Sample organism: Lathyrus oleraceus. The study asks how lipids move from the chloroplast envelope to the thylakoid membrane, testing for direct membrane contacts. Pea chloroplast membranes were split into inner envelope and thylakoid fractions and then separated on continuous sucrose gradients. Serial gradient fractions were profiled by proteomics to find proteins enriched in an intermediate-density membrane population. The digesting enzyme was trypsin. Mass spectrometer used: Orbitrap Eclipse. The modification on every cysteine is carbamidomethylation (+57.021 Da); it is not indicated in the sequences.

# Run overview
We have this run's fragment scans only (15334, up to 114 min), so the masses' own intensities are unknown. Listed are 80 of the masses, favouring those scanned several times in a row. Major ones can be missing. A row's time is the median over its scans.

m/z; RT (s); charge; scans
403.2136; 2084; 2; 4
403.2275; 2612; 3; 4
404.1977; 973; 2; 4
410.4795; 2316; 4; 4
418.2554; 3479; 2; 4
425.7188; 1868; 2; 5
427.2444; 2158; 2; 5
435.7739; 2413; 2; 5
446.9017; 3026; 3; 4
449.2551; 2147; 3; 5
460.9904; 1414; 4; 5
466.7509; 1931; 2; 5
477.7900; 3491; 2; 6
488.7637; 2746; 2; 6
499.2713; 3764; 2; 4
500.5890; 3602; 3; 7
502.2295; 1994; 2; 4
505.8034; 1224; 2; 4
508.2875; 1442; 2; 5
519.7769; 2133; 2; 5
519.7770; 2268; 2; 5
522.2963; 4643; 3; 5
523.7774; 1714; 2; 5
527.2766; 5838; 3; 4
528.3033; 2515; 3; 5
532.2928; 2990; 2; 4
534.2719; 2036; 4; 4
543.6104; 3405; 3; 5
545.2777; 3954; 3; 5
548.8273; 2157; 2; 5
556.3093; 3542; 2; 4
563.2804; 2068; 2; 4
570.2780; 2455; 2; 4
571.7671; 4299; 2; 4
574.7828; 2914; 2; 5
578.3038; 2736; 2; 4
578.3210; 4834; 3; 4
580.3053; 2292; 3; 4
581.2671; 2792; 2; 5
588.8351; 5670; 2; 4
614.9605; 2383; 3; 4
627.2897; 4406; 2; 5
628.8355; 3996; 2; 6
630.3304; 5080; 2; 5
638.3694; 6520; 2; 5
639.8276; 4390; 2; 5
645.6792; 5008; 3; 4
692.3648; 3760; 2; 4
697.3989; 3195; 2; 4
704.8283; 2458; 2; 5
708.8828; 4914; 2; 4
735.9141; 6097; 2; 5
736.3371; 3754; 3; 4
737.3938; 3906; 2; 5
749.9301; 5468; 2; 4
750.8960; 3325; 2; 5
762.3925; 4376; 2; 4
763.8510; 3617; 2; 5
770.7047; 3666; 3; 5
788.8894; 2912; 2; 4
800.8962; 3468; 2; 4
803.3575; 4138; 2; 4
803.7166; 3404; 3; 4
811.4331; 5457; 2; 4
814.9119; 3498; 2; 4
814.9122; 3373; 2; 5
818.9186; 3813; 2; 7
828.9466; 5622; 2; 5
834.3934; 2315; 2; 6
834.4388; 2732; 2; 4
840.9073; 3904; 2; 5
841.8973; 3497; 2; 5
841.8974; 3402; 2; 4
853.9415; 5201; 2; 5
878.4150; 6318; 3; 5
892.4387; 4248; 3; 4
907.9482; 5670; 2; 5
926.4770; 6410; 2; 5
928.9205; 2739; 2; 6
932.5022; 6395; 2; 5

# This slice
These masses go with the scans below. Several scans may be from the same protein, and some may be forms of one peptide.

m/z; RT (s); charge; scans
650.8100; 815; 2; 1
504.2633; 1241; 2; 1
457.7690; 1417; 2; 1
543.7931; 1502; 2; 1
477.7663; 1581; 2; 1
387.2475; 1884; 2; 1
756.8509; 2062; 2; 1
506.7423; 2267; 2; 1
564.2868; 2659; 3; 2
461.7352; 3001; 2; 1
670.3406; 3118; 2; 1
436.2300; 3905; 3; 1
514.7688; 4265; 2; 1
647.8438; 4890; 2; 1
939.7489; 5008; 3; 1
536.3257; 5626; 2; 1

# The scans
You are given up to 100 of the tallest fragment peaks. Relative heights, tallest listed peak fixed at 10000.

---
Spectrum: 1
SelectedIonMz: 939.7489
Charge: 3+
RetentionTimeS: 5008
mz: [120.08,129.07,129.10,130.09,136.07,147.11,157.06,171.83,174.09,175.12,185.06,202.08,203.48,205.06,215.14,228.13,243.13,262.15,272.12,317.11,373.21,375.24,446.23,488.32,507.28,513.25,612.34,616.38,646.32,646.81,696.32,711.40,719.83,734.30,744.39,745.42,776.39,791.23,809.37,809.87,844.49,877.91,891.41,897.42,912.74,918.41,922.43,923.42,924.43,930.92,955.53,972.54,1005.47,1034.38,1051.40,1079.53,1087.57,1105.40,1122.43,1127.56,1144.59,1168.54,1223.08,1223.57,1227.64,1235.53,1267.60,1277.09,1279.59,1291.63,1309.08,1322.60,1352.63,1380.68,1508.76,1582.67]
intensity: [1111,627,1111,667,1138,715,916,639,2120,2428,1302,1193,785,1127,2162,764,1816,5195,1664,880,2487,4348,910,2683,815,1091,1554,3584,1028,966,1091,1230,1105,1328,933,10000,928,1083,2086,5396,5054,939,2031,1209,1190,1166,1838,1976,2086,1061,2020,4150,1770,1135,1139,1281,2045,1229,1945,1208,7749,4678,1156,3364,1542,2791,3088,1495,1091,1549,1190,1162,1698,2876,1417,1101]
Annotation: 175.12 -> y1 +R | 262.15 -> y2 +S | 375.24 -> y3 +L | 488.32 -> y4 +L | 616.38 -> y5 +Q | 745.42 -> y6 +E | 373.21 -> y6²⁺ | 844.49 -> y7 +V | 972.54 -> y8 +Q | 1087.57 -> y9 +D | 1144.59 -> y10 +G | 1291.63 -> y11 +M(ox) | 646.32 -> y11²⁺ | 719.83 -> y12²⁺ +M(ox) | 202.08 -> b2 +NS | 317.11 -> b3 +D | 1051.40 -> b9 | 1122.43 -> b10 +A | 1235.53 -> b11 +L | 955.53 -> y8-NH3 | 1127.56 -> y10-NH3 | 185.06 -> b2-NH3 | 1034.38 -> b9-NH3 | 1105.40 -> b10-NH3 | 174.09 -> a2 | 205.06 -> GM(ox) internal | 228.13 -> QV internal | 120.08 -> F immonium
Proposed sequence: NSDDNDFKDALSGM(ox)M(ox)GDQVEQLLSR
Estimated confidence: confident
From: Uncharacterized protein (KIW84_010008, A0A9D4YK10)

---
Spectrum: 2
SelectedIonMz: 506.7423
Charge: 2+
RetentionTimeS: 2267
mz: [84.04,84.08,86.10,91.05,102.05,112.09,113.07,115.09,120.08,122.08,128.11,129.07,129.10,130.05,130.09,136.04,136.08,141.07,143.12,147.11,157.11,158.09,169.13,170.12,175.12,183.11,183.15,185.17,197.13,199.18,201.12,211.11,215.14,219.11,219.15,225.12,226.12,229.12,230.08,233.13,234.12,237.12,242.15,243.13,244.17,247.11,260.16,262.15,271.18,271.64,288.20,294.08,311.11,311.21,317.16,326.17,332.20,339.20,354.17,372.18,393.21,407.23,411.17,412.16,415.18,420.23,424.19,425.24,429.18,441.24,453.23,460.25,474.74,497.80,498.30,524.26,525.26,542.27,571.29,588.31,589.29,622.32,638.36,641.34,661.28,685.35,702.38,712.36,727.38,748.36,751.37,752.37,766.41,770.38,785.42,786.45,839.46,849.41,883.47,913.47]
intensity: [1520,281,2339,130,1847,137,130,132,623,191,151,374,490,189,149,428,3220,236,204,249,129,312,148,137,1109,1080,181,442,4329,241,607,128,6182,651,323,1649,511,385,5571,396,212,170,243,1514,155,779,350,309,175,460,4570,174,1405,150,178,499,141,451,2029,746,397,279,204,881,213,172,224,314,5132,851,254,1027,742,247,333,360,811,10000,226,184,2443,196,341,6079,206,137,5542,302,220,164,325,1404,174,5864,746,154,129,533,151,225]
Annotation: 175.12 -> y1 +R | 288.20 -> y2 +L | 460.25 -> y4 +GD | 589.29 -> y5 +E | 702.38 -> y6 +I | 849.41 -> y7 +M(ox) | 311.11 -> b2 +YM(ox) | 424.19 -> b3 +I | 157.11 -> y1-H2O | 158.09 -> y1-NH3 | 271.18 -> y2-NH3 | 571.29 -> y5-H2O | 685.35 -> y6-NH3 | 785.42 -> y7-CH4SO | 247.11 -> b2-CH4SO | 661.28 -> b6-CH4SO | 474.74 -> prec-CH4SO²⁺ | 415.18 -> IEGD internal | 84.04 -> E-H2O immonium | 86.10 -> L/I immonium | 102.05 -> E immonium | 112.09 -> R-NH3 immonium | 136.08 -> Y immonium
Proposed sequence: YM(ox)IEGDLR
Estimated confidence: confident
From: Ribosomal 40S subunit protein S13 (KIW84_053920, A0A9D4WRP5)

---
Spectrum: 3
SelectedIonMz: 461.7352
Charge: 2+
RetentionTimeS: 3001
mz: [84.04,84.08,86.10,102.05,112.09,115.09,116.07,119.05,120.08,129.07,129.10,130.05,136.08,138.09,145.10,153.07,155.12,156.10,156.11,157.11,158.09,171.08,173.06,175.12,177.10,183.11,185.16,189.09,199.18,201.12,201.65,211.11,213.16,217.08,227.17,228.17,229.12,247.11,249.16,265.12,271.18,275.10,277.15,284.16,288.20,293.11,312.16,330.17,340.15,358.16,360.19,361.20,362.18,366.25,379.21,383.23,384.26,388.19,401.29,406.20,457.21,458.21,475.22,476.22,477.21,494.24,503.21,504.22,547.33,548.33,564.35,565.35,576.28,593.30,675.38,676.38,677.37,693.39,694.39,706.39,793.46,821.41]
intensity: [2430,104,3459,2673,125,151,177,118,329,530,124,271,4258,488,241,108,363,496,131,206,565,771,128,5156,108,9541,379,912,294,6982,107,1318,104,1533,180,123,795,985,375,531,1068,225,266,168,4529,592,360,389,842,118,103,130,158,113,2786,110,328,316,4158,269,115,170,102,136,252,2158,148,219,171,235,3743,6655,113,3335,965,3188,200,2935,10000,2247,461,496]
Annotation: 175.12 -> y1 +R | 379.21 -> y3 +GF | 494.24 -> y4 +D | 593.30 -> y5 +V | 706.39 -> y6 +I | 821.41 -> y7 +D | 217.08 -> b2 +TD | 330.17 -> b3 +I | 157.11 -> y1-H2O | 158.09 -> y1-NH3 | 361.20 -> y3-H2O | 362.18 -> y3-NH3 | 476.22 -> y4-H2O | 477.21 -> y4-NH3 | 576.28 -> y5-NH3 | 312.16 -> b3-H2O | 189.09 -> a2 | 86.10 -> L/I immonium | 112.09 -> R-NH3 immonium | 120.08 -> F immonium
Proposed sequence: TDIVDGFR
Estimated confidence: confident
From: Amine oxidase domain-containing protein (KIW84_015059, A0A9D5BPR0)
Another precursor seems to contribute: EVEYLLR, 2+, precursor 461.26. Ions: 229.12 -> b2 | 288.20 -> y2 | 358.16 -> b3 | 401.29 -> y3 | 564.35 -> y4 | 693.39 -> y5

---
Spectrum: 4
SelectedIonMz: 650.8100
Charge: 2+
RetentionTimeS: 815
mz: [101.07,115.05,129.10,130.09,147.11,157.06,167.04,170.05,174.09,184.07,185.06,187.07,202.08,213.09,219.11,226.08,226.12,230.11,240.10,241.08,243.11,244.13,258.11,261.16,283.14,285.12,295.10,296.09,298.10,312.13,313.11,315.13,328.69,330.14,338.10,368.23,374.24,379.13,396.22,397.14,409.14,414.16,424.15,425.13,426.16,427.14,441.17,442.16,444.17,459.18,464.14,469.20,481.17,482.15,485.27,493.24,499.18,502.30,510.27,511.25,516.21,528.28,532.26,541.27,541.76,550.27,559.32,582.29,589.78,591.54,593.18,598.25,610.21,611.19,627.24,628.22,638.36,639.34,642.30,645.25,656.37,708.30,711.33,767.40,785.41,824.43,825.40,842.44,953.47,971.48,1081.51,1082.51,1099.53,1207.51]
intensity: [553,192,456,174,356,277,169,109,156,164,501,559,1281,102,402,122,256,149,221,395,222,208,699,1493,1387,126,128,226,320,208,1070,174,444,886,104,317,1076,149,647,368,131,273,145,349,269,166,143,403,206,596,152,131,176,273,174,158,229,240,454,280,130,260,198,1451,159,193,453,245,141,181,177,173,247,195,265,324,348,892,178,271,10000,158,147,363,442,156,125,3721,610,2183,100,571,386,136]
Annotation: 147.11 -> y1 +K | 261.16 -> y2 +N | 374.24 -> y3 +I | 502.30 -> y4 +Q | 559.32 -> y5 +G | 656.37 -> y6 +P | 328.69 -> y6²⁺ | 785.41 -> y7 +E | 842.44 -> y8 +G | 971.48 -> y9 +E | 1099.53 -> y10 +Q | 550.27 -> y10²⁺ | 202.08 -> b2 +SN | 330.14 -> b3 +Q | 459.18 -> b4 +E | 516.21 -> b5 +G | 645.25 -> b6 +E | 129.10 -> y1-H2O | 130.09 -> y1-NH3 | 244.13 -> y2-NH3 | 485.27 -> y4-NH3 | 639.34 -> y6-NH3 | 767.40 -> y7-H2O | 824.43 -> y8-H2O | 825.40 -> y8-NH3 | 953.47 -> y9-H2O | 1082.51 -> y10-NH3 | 541.27 -> y10-H2O²⁺ | 541.76 -> y10-NH3²⁺ | 184.07 -> b2-H2O | 185.06 -> b2-NH3 | 312.13 -> b3-H2O | 313.11 -> b3-NH3 | 441.17 -> b4-H2O | 442.16 -> b4-NH3 | 499.18 -> b5-NH3 | 627.24 -> b6-H2O | 628.22 -> b6-NH3 | 174.09 -> a2 | 642.30 -> prec-NH3²⁺ | 187.07 -> EG internal | 230.11 -> QE-CO internal | 240.10 -> QE-H2O internal | 243.11 -> NQ internal | 258.11 -> QE internal | 283.14 -> PGQ internal | 315.13 -> QEG internal | 396.22 -> PGQI internal | 444.17 -> QEGE internal | 510.27 -> PGQIN internal | 101.07 -> Q immonium
Proposed sequence: SNQEGEPGQINK
Estimated confidence: confident
From: Large ribosomal subunit protein uL24c (RPL24, P11893)

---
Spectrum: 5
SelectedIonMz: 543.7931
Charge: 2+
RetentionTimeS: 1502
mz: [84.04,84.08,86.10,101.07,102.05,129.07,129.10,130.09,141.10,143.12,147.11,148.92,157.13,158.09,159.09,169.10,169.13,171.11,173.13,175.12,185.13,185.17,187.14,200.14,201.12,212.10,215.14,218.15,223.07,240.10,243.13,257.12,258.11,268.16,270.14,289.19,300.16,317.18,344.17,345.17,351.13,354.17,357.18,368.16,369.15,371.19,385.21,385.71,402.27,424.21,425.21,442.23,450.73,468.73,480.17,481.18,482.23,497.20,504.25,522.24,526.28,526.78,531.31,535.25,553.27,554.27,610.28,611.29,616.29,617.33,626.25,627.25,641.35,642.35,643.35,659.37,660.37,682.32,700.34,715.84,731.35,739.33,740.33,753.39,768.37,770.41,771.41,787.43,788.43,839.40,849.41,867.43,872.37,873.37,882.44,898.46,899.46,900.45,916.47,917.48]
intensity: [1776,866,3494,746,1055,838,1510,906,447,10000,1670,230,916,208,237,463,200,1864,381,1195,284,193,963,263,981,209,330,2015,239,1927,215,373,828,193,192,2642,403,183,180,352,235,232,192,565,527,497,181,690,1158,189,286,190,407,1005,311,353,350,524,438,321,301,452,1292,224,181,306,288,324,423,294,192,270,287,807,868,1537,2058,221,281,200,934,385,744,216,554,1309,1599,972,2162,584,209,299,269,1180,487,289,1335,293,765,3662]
Annotation: 147.11 -> y1 +K | 218.15 -> y2 +A | 289.19 -> y3 +A | 402.27 -> y4 +L | 531.31 -> y5 +E | 659.37 -> y6 +Q | 787.43 -> y7 +Q | 916.47 -> y8 +E | 171.11 -> b2 +GL | 300.16 -> b3 +E | 129.10 -> y1-H2O | 130.09 -> y1-NH3 | 200.14 -> y2-H2O | 201.12 -> y2-NH3 | 642.35 -> y6-NH3 | 770.41 -> y7-NH3 | 385.21 -> y7-H2O²⁺ | 898.46 -> y8-H2O | 143.12 -> a2 | 157.13 -> LA-CO internal | 185.13 -> LA internal | 215.14 -> LE-CO internal | 240.10 -> EQ-H2O internal | 243.13 -> LE internal | 257.12 -> QQ internal | 258.11 -> EQ internal | 371.19 -> LEQ internal | 442.23 -> QELA internal | 84.04 -> E-H2O immonium | 84.08 -> K-NH3 immonium | 86.10 -> L/I immonium | 101.07 -> Q immonium | 102.05 -> E immonium
Proposed sequence: GLEQQELAAK
Estimated confidence: confident
From: NADH dehydrogenase [ubiquinone] 1 alpha subcomplex subunit 6 (KIW84_044824, A0A9D4XIP4)

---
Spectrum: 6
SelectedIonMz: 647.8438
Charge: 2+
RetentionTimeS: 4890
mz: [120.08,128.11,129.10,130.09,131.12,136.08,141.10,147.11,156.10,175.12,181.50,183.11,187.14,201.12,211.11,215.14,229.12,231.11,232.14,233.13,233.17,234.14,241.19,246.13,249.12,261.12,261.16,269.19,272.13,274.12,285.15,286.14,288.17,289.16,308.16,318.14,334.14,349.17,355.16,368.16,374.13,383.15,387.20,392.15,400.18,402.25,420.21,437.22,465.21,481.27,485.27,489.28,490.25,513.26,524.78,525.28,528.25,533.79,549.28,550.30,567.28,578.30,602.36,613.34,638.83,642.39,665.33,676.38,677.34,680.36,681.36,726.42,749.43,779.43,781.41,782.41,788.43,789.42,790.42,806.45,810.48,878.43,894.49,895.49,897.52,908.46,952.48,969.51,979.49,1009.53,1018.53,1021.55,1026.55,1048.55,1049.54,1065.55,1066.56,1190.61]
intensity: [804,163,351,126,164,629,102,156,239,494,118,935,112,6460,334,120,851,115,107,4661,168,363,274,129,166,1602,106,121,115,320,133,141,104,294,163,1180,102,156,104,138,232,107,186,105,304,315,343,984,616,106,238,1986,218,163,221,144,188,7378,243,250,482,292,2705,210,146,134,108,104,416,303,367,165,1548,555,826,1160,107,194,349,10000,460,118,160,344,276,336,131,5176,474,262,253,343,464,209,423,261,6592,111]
Annotation: 175.12 -> y1 +R | 289.16 -> y2 +N | 402.25 -> y3 +L | 489.28 -> y4 +S | 602.36 -> y5 +L | 749.43 -> y6 +F | 806.45 -> y7 +G | 969.51 -> y8 +Y | 1066.56 -> y9 +P | 533.79 -> y9²⁺ | 229.12 -> b2 +EV | 272.13 -> y2-NH3 | 789.42 -> y7-NH3 | 952.48 -> y8-NH3 | 1049.54 -> y9-NH3 | 524.78 -> y9-H2O²⁺ | 525.28 -> y9-NH3²⁺ | 211.11 -> b2-H2O | 308.16 -> b3-H2O | 528.25 -> b5-H2O | 201.12 -> a2 | 233.13 -> PY-CO internal | 261.12 -> PY internal | 318.14 -> PYG internal | 368.16 -> YGF internal | 465.21 -> PYGF internal | 578.30 -> PYGFL internal | 665.33 -> PYGFLS internal | 120.08 -> F immonium | 136.08 -> Y immonium
Proposed sequence: EVPYGFLSLNR
Estimated confidence: confident
From: CGL160/ATPI domain-containing protein (KIW84_073667, A0A9D4ZZC8)

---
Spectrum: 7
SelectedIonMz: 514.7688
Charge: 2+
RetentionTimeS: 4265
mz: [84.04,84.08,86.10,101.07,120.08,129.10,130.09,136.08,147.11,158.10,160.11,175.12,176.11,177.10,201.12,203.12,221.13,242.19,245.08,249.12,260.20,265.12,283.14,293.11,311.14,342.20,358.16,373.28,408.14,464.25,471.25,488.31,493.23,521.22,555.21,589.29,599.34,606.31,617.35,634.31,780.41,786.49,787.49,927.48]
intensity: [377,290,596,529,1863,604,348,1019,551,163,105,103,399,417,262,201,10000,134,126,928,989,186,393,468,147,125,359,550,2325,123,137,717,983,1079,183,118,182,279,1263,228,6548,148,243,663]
Annotation: 147.11 -> y1 +K | 260.20 -> y2 +L | 373.28 -> y3 +I | 488.31 -> y4 +D | 617.35 -> y5 +E | 780.41 -> y6 +Y | 927.48 -> y7 +F | 464.25 -> y7²⁺ | 249.12 -> b2 +TF | 129.10 -> y1-H2O | 130.09 -> y1-NH3 | 242.19 -> y2-H2O | 599.34 -> y5-H2O | 221.13 -> a2 | 245.08 -> ED internal | 265.12 -> YE-CO internal | 283.14 -> FY-CO internal | 293.11 -> YE internal | 311.14 -> FY internal | 342.20 -> DIL internal | 358.16 -> EDI internal | 408.14 -> YED internal | 471.25 -> EDIL internal | 521.22 -> YEDI internal | 555.21 -> FYED internal | 84.04 -> E-H2O immonium | 84.08 -> K-NH3 immonium | 86.10 -> L/I immonium | 120.08 -> F immonium | 136.08 -> Y immonium
Proposed sequence: TFYEDILK
Estimated confidence: confident
From: Protein SLOW GREEN 1, chloroplastic (KIW84_072198, A0A9D4ZX40)

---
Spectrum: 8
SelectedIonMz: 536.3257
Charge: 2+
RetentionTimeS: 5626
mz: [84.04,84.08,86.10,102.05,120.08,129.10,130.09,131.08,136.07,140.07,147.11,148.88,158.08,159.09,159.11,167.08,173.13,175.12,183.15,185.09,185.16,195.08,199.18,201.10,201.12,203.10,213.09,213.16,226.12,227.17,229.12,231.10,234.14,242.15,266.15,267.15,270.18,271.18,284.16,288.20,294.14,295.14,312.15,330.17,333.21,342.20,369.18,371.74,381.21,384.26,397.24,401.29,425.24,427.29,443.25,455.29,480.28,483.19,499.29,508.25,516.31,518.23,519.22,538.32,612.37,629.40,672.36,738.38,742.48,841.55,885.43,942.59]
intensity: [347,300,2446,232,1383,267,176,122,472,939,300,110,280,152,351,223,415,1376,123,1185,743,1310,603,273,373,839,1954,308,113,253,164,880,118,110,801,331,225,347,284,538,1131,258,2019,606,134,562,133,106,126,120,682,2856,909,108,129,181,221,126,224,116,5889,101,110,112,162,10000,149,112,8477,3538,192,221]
Annotation: 175.12 -> y1 +R | 288.20 -> y2 +L | 401.29 -> y3 +L | 516.31 -> y4 +D | 629.40 -> y5 +L | 742.48 -> y6 +L | 371.74 -> y6²⁺ | 841.55 -> y7 +V | 942.59 -> y8 +T | 231.10 -> b2 +ET | 330.17 -> b3 +V | 443.25 -> b4 +L | 271.18 -> y2-NH3 | 384.26 -> y3-NH3 | 499.29 -> y4-NH3 | 612.37 -> y5-NH3 | 213.09 -> b2-H2O | 312.15 -> b3-H2O | 425.24 -> b4-H2O | 538.32 -> b5-H2O | 102.05 -> a1 | 203.10 -> a2 | 173.13 -> TV-CO internal | 185.16 -> VL-CO internal | 199.18 -> LL-CO internal | 201.12 -> TV internal | 213.16 -> VL internal | 227.17 -> LL internal | 229.12 -> LD internal | 342.20 -> LLD internal | 427.29 -> TVLL internal | 455.29 -> LLDL internal | 84.04 -> E-H2O immonium | 86.10 -> L/I immonium
Proposed sequence: ETVLLDLLR
Estimated confidence: confident
From: Mechanosensitive ion channel protein 2, chloroplastic-like (KIW84_022986, A0A9D4YHN9)

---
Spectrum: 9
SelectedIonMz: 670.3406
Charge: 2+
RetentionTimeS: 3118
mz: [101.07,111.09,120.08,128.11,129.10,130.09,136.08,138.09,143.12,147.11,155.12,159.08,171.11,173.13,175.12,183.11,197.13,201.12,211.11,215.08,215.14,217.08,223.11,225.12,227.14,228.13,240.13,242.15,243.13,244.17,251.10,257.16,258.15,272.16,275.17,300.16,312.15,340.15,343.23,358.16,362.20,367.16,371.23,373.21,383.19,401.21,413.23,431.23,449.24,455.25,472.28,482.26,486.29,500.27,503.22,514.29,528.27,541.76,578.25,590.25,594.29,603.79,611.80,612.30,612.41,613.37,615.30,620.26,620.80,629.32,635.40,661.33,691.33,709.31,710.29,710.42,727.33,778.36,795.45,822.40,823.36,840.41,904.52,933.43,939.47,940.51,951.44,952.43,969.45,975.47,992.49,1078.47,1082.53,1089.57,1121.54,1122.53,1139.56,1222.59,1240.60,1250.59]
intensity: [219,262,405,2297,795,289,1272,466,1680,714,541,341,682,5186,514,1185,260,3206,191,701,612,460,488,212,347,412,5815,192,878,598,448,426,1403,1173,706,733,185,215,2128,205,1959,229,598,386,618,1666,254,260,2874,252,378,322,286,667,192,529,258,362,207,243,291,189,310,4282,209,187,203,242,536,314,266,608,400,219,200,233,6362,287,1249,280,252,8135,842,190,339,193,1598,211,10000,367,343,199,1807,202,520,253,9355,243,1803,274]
Annotation: 147.11 -> y1 +K | 275.17 -> y2 +Q | 362.20 -> y3 +S | 449.24 -> y4 +S | 612.30 -> y5 +Y | 727.33 -> y6 +D | 840.41 -> y7 +L | 969.45 -> y8 +E | 1082.53 -> y9 +L | 1139.56 -> y10 +G | 1240.60 -> y11 +T | 620.80 -> y11²⁺ | 201.12 -> b2 +VT | 258.15 -> b3 +G | 371.23 -> b4 +L | 500.27 -> b5 +E | 129.10 -> y1-H2O | 130.09 -> y1-NH3 | 257.16 -> y2-H2O | 431.23 -> y4-H2O | 594.29 -> y5-H2O | 709.31 -> y6-H2O | 822.40 -> y7-H2O | 951.44 -> y8-H2O | 952.43 -> y8-NH3 | 1121.54 -> y10-H2O | 1122.53 -> y10-NH3 | 1222.59 -> y11-H2O | 611.80 -> y11-H2O²⁺ | 183.11 -> b2-H2O | 240.13 -> b3-H2O | 482.26 -> b5-H2O | 173.13 -> a2 | 343.23 -> a4 | 472.28 -> a5 | 661.33 -> prec-H2O²⁺ | 143.12 -> GL-CO internal | 159.08 -> TG internal | 171.11 -> GL internal | 215.14 -> LE-CO internal | 223.11 -> YS-CO internal | 225.12 -> LE-H2O internal | 243.13 -> LE internal | 251.10 -> YS internal | 272.16 -> TGL internal | 300.16 -> GLE internal | 340.15 -> ELD-H2O internal | 358.16 -> ELD internal | 401.21 -> TGLE internal | 101.07 -> Q immonium | 136.08 -> Y immonium
Proposed sequence: VTGLELDYSSQK
Estimated confidence: confident
From: Mechanosensitive ion channel protein 2, chloroplastic-like (KIW84_022986, A0A9D4YHN9)

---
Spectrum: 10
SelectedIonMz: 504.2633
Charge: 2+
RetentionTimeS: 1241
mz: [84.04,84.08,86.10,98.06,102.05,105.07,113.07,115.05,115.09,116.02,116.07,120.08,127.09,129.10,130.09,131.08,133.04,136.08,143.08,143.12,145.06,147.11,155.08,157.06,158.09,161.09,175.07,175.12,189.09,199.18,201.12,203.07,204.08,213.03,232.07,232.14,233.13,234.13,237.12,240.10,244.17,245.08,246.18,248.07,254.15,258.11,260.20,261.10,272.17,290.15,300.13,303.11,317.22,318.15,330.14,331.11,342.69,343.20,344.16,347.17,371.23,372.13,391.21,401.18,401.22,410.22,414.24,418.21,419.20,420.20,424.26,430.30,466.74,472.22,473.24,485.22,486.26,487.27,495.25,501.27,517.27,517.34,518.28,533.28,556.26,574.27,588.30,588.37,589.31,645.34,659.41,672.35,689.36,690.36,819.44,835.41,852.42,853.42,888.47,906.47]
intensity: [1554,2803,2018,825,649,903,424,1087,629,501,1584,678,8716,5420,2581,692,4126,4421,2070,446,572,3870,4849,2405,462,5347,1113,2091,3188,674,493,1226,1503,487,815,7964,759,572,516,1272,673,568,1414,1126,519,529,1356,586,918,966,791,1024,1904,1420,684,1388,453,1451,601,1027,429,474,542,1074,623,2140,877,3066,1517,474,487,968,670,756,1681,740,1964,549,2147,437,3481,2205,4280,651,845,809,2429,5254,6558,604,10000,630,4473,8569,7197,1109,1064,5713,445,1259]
Annotation: 147.11 -> y1 +K | 246.18 -> y2 +V | 317.22 -> y3 +A | 430.30 -> y4 +L | 517.34 -> y5 +S | 588.37 -> y6 +A | 659.41 -> y7 +A | 819.44 -> y8 +C | 410.22 -> y8²⁺ | 906.47 -> y9 +S | 189.09 -> b2 +TS | 129.10 -> y1-H2O | 130.09 -> y1-NH3 | 888.47 -> y9-H2O | 331.11 -> b3-H2O | 161.09 -> a2 | 303.11 -> CAA internal | 343.20 -> AASL internal | 371.23 -> SLAV internal | 84.08 -> K-NH3 immonium | 86.10 -> L/I immonium | 133.04 -> C(cam) immonium
Proposed sequence: TSCAASLAVK
Estimated confidence: confident
From: ArsA/GET3 Anion-transporting ATPase-like domain-containing protein (KIW84_064933, A0A9D4WDL9)
Another precursor seems to contribute: GPYTAVADGR, 2+, precursor 503.75. Ions: 155.08 -> b2 | 175.12 -> y1 | 232.14 -> y2 | 318.15 -> b3 | 347.17 -> y3 | 418.21 -> y4 | 517.27 -> y5 | 689.36 -> y7 | 852.42 -> y8

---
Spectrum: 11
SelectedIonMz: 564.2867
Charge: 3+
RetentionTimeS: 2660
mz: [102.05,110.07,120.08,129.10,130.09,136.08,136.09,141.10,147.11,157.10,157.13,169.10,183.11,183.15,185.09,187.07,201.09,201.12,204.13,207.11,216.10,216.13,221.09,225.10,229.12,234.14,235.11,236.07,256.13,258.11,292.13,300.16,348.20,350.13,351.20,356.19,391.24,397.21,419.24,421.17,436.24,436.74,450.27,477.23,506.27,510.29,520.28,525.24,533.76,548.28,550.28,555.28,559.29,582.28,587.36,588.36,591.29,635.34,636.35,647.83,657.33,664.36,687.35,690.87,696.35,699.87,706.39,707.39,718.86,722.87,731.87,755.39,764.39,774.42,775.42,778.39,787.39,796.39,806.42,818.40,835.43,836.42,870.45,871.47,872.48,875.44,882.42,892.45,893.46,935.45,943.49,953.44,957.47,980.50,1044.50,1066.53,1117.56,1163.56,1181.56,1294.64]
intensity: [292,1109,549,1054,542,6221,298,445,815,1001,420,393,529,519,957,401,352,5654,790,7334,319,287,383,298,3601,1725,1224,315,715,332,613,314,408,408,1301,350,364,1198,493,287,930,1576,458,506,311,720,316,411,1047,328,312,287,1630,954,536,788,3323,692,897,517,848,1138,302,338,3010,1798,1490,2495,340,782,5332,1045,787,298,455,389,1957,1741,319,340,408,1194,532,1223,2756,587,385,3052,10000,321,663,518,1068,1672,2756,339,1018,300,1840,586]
Annotation: 147.11 -> y1 +K | 234.14 -> y2 +S | 657.33 -> y5 +M(ox)LY | 957.47 -> y8 +SNV | 1044.50 -> y9 +S | 696.35 -> y12²⁺ +PIH | 731.87 -> y13²⁺ +A | 796.39 -> y14²⁺ +E | 229.12 -> b2 +VE | 300.16 -> b3 +A | 397.21 -> b4 +P | 510.29 -> b5 +I | 1181.56 -> b11 | 591.29 -> b11²⁺ | 1294.64 -> b12 +L | 647.83 -> b12²⁺ | 129.10 -> y1-H2O | 130.09 -> y1-NH3 | 216.13 -> y2-H2O | 980.50 -> y9-CH4SO | 1117.56 -> y10-CH4SO | 664.36 -> y12-CH4SO²⁺ | 687.35 -> y12-H2O²⁺ | 699.87 -> y13-CH4SO²⁺ | 722.87 -> y13-H2O²⁺ | 764.39 -> y14-CH4SO²⁺ | 787.39 -> y14-H2O²⁺ | 1163.56 -> b11-H2O | 582.28 -> b11-H2O²⁺ | 201.12 -> a2 | 141.10 -> AP-CO internal | 169.10 -> AP internal | 201.09 -> EA internal | 225.10 -> HS internal | 348.20 -> PIH internal | 419.24 -> APIH internal | 102.05 -> E immonium | 110.07 -> H immonium | 136.08 -> Y immonium
Proposed sequence: VEAPIHSSNVM(ox)LYSK
Estimated confidence: confident
From: Large ribosomal subunit protein uL24c (RPL24, P11893)

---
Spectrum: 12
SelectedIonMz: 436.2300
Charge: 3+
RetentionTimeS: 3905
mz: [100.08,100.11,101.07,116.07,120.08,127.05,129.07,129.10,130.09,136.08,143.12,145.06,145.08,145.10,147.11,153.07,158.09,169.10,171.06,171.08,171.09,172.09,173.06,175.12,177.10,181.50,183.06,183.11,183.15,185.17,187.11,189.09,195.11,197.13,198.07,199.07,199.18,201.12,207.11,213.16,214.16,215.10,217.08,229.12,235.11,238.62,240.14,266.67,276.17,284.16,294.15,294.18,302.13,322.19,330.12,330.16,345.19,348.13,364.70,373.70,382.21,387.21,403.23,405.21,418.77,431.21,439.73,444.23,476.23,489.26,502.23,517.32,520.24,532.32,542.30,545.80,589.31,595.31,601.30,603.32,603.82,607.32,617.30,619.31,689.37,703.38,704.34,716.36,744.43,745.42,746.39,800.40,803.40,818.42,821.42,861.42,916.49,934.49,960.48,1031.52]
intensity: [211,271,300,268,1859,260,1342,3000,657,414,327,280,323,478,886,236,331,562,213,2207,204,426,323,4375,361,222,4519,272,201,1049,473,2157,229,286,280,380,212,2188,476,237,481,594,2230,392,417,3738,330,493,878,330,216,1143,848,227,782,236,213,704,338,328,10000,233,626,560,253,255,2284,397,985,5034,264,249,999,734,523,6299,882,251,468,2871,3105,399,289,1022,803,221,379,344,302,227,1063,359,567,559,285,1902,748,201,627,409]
Against scan 3, the neutral mass is about 384.21 Da heavier. Shared peaks include that scan's b2, b3 and y1.
Annotation: 175.12 -> y1 +R | 403.23 -> y3 +LD | 382.21 -> y6²⁺ +GFR | 439.73 -> y7²⁺ +D | 489.26 -> y8²⁺ +V | 545.80 -> y9²⁺ +I | 603.32 -> y10²⁺ +D | 217.08 -> b2 +TD | 330.16 -> b3 +I | 158.09 -> y1-NH3 | 542.30 -> y4-NH3 | 689.37 -> y5-NH3 | 345.19 -> y5-NH3²⁺ | 746.39 -> y6-NH3 | 373.70 -> y6-NH3²⁺ | 861.42 -> y7-NH3 | 431.21 -> y7-NH3²⁺ | 199.07 -> b2-H2O | 189.09 -> a2 | 145.06 -> DG-CO internal | 173.06 -> DG internal | 185.17 -> IV-CO internal | 187.11 -> VD-CO internal | 201.12 -> DI-CO internal | 213.16 -> IV internal | 215.10 -> VD internal | 229.12 -> DI internal | 476.23 -> DGFR internal | 120.08 -> F immonium | 603.82 -> y10²⁺+i
Proposed sequence: TDIVDGFRLDR
Estimated confidence: confident
From: Amine oxidase domain-containing protein (KIW84_015059, A0A9D5BPR0)

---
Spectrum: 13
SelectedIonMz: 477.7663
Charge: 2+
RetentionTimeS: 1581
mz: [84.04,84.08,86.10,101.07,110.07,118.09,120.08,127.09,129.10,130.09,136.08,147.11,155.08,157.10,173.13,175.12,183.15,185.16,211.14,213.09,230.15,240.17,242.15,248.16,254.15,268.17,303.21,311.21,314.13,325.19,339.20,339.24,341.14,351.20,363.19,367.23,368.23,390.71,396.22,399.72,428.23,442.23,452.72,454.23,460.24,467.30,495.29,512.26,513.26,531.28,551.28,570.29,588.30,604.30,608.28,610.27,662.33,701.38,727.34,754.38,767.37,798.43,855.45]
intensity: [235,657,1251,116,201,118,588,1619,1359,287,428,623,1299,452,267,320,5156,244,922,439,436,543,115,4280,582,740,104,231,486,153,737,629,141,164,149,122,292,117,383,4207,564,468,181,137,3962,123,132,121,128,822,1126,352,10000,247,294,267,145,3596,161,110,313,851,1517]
Annotation: 147.11 -> y1 +K | 248.16 -> y2 +T | 363.19 -> y3 +D | 460.24 -> y4 +P | 531.28 -> y5 +A | 588.30 -> y6 +G | 701.38 -> y7 +I | 351.20 -> y7²⁺ | 798.43 -> y8 +P | 399.72 -> y8²⁺ | 855.45 -> y9 +G | 428.23 -> y9²⁺ | 157.10 -> b2 +VG | 254.15 -> b3 +P | 367.23 -> b4 +I | 495.29 -> b6 +GA | 130.09 -> y1-NH3 | 230.15 -> y2-H2O | 442.23 -> y4-H2O | 513.26 -> y5-H2O | 570.29 -> y6-H2O | 390.71 -> y8-H2O²⁺ | 129.10 -> a2 | 339.24 -> a4 | 467.30 -> a6 | 127.09 -> GP-CO internal | 155.08 -> GP internal | 183.15 -> PI-CO internal | 211.14 -> PI internal | 213.09 -> PD internal | 242.15 -> IGA internal | 268.17 -> GPI internal | 314.13 -> PDT internal | 325.19 -> GPIG internal | 339.20 -> PIGA internal | 341.14 -> GAPD internal | 551.28 -> PIGAPD internal | 84.08 -> K-NH3 immonium | 86.10 -> L/I immonium
Proposed sequence: VGPIGAPDTK
Estimated confidence: confident
From: Mechanosensitive ion channel protein 2, chloroplastic-like (KIW84_022986, A0A9D4YHN9)

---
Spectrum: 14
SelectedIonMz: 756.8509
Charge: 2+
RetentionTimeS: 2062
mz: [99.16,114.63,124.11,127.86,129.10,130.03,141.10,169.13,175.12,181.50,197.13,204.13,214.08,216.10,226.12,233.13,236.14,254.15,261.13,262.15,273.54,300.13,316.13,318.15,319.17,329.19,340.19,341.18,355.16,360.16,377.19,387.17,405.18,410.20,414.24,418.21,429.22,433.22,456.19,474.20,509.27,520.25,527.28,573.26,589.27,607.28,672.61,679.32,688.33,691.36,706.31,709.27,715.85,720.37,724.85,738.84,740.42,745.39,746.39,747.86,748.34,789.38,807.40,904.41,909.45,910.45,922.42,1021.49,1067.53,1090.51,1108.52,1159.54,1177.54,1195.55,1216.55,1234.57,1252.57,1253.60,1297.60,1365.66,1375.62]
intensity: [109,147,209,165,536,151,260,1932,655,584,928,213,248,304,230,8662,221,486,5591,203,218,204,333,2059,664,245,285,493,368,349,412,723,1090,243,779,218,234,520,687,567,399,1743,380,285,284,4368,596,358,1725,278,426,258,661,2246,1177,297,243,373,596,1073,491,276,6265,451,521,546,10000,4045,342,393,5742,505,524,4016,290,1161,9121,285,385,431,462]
Annotation: 175.12 -> y1 +R | 262.15 -> y2 +S | 319.17 -> y3 +G | 433.22 -> y4 +N | 520.25 -> y5 +S | 607.28 -> y6 +S | 720.37 -> y7 +L | 807.40 -> y8 +S | 922.42 -> y9 +D | 1021.49 -> y10 +V | 1108.52 -> y11 +S | 1195.55 -> y12 +S | 1252.57 -> y13 +G | 1365.66 -> y14 +L | 261.13 -> b2 +M(ox)L | 318.15 -> b3 +G | 405.18 -> b4 +S | 706.31 -> b7 +SVD | 589.27 -> y6-H2O | 789.38 -> y8-H2O | 904.41 -> y9-H2O | 1090.51 -> y11-H2O | 1177.54 -> y12-H2O | 1234.57 -> y13-H2O | 197.13 -> b2-CH4SO | 254.15 -> b3-CH4SO | 300.13 -> b3-H2O | 341.18 -> b4-CH4SO | 387.17 -> b4-H2O | 474.20 -> b5-H2O | 573.26 -> b6-H2O | 233.13 -> a2 | 377.19 -> a4 | 724.85 -> prec-CH4SO²⁺ | 748.34 -> prec-NH3²⁺
Proposed sequence: M(ox)LGSSVDSLSSNGSR
Estimated confidence: confident
From: CGL160/ATPI domain-containing protein (KIW84_073667, A0A9D4ZZC8)

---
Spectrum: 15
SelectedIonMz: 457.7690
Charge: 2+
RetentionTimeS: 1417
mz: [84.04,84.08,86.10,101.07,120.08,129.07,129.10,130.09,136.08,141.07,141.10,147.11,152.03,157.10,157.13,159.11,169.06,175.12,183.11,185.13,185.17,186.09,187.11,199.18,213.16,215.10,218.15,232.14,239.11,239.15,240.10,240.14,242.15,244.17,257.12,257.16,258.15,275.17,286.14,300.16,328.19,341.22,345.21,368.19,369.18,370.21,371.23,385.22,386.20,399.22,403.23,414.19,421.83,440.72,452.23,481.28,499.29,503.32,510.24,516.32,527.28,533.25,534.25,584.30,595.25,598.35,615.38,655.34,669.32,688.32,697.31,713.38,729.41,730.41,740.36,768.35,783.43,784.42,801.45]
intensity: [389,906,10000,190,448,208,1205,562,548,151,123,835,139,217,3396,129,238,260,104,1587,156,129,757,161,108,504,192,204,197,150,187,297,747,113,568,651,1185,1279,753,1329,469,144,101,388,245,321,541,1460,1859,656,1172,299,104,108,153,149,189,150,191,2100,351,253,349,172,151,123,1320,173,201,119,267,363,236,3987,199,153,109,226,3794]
Annotation: 147.11 -> y1 +K | 275.17 -> y2 +Q | 403.23 -> y3 +Q | 516.32 -> y4 +I | 615.38 -> y5 +V | 730.41 -> y6 +D | 801.45 -> y7 +A | 185.13 -> b2 +IA | 300.16 -> b3 +D | 399.22 -> b4 +V | 129.10 -> y1-H2O | 130.09 -> y1-NH3 | 257.16 -> y2-H2O | 258.15 -> y2-NH3 | 385.22 -> y3-H2O | 386.20 -> y3-NH3 | 499.29 -> y4-NH3 | 598.35 -> y5-NH3 | 713.38 -> y6-NH3 | 783.43 -> y7-H2O | 784.42 -> y7-NH3 | 157.13 -> a2 | 371.23 -> a4 | 185.17 -> VI-CO internal | 187.11 -> DV-CO internal | 213.16 -> VI internal | 215.10 -> DV internal | 242.15 -> IQ internal | 257.12 -> QQ internal | 286.14 -> ADV internal | 328.19 -> DVI internal | 341.22 -> VIQ internal | 370.21 -> IQQ internal | 84.04 -> Q-NH3 immonium | 84.08 -> K-NH3 immonium | 86.10 -> L/I immonium | 101.07 -> Q immonium
Proposed sequence: IADVIQQK
Estimated confidence: confident
From: Aspartate aminotransferase (KIW84_060753, A0A9D4W2A0)

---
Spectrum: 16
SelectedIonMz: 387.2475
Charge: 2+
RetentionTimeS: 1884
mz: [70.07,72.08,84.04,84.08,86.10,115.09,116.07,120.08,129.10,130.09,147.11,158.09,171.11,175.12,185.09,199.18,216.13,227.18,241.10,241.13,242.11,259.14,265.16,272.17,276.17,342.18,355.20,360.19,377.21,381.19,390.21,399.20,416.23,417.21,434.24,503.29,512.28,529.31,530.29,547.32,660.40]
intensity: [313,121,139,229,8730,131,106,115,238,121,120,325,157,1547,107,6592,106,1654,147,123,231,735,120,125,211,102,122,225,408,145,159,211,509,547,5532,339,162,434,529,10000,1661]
Annotation: 175.12 -> y1 +R | 276.17 -> y2 +T | 377.21 -> y3 +T | 434.24 -> y4 +G | 547.32 -> y5 +I | 660.40 -> y6 +L | 227.18 -> b2 +LL | 158.09 -> y1-NH3 | 259.14 -> y2-NH3 | 360.19 -> y3-NH3 | 416.23 -> y4-H2O | 417.21 -> y4-NH3 | 529.31 -> y5-H2O | 530.29 -> y5-NH3 | 265.16 -> y5-H2O²⁺ | 199.18 -> a2 | 171.11 -> IG internal | 86.10 -> L/I immonium
Proposed sequence: LLIGTTR
Estimated confidence: confident
From: Amine oxidase domain-containing protein (KIW84_015059, A0A9D5BPR0)

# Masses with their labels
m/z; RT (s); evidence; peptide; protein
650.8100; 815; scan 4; SNQEGEPGQINK; RPL24
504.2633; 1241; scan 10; TSCAASLAVK; ArsA/GET3 Anion-transporting ATPase-like domain-containing protein (A0A9D4WDL9)
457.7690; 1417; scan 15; IADVIQQK; Aspartate aminotransferase (A0A9D4W2A0)
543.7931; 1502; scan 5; GLEQQELAAK; NADH dehydrogenase [ubiquinone] 1 alpha subcomplex subunit 6 (A0A9D4XIP4)
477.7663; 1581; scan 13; VGPIGAPDTK; Mechanosensitive ion channel protein 2, chloroplastic-like (A0A9D4YHN9)
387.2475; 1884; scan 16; LLIGTTR; Amine oxidase domain-containing protein (A0A9D5BPR0)
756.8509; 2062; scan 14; M(ox)LGSSVDSLSSNGSR; CGL160/ATPI domain-containing protein (A0A9D4ZZC8)
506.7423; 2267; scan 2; YM(ox)IEGDLR; Ribosomal 40S subunit protein S13 (A0A9D4WRP5)
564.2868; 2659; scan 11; VEAPIHSSNVM(ox)LYSK; RPL24
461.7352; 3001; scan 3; TDIVDGFR; Amine oxidase domain-containing protein (A0A9D5BPR0)
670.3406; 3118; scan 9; VTGLELDYSSQK; Mechanosensitive ion channel protein 2, chloroplastic-like (A0A9D4YHN9)
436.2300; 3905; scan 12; TDIVDGFRLDR; Amine oxidase domain-containing protein (A0A9D5BPR0)
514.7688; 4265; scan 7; TFYEDILK; Protein SLOW GREEN 1, chloroplastic (A0A9D4ZX40)
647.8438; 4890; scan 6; EVPYGFLSLNR; CGL160/ATPI domain-containing protein (A0A9D4ZZC8)
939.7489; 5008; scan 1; NSDDNDFKDALSGM(ox)M(ox)GDQVEQLLSR; Uncharacterized protein (A0A9D4YK10)
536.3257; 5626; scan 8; ETVLLDLLR; Mechanosensitive ion channel protein 2, chloroplastic-like (A0A9D4YHN9)

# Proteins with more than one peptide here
- Scans 3, 12 and 16: 3 peptides of Amine oxidase domain-containing protein (KIW84_015059, A0A9D5BPR0). These scans cover residues 84-94 and 160-166 of its 330 residues.
- Scans 4 and 11: 2 peptides of Large ribosomal subunit protein uL24c (RPL24, P11893). These scans cover residues 117-143 of its 194 residues.
- Scans 6 and 14: 2 peptides of CGL160/ATPI domain-containing protein (KIW84_073667, A0A9D4ZZC8). These scans cover residues 104-114 and 252-266 of its 343 residues.
- Scans 8, 9 and 13: 3 peptides of Mechanosensitive ion channel protein 2, chloroplastic-like (KIW84_022986, A0A9D4YHN9). These scans cover residues 435-443, 527-536 and 595-606 of its 714 residues.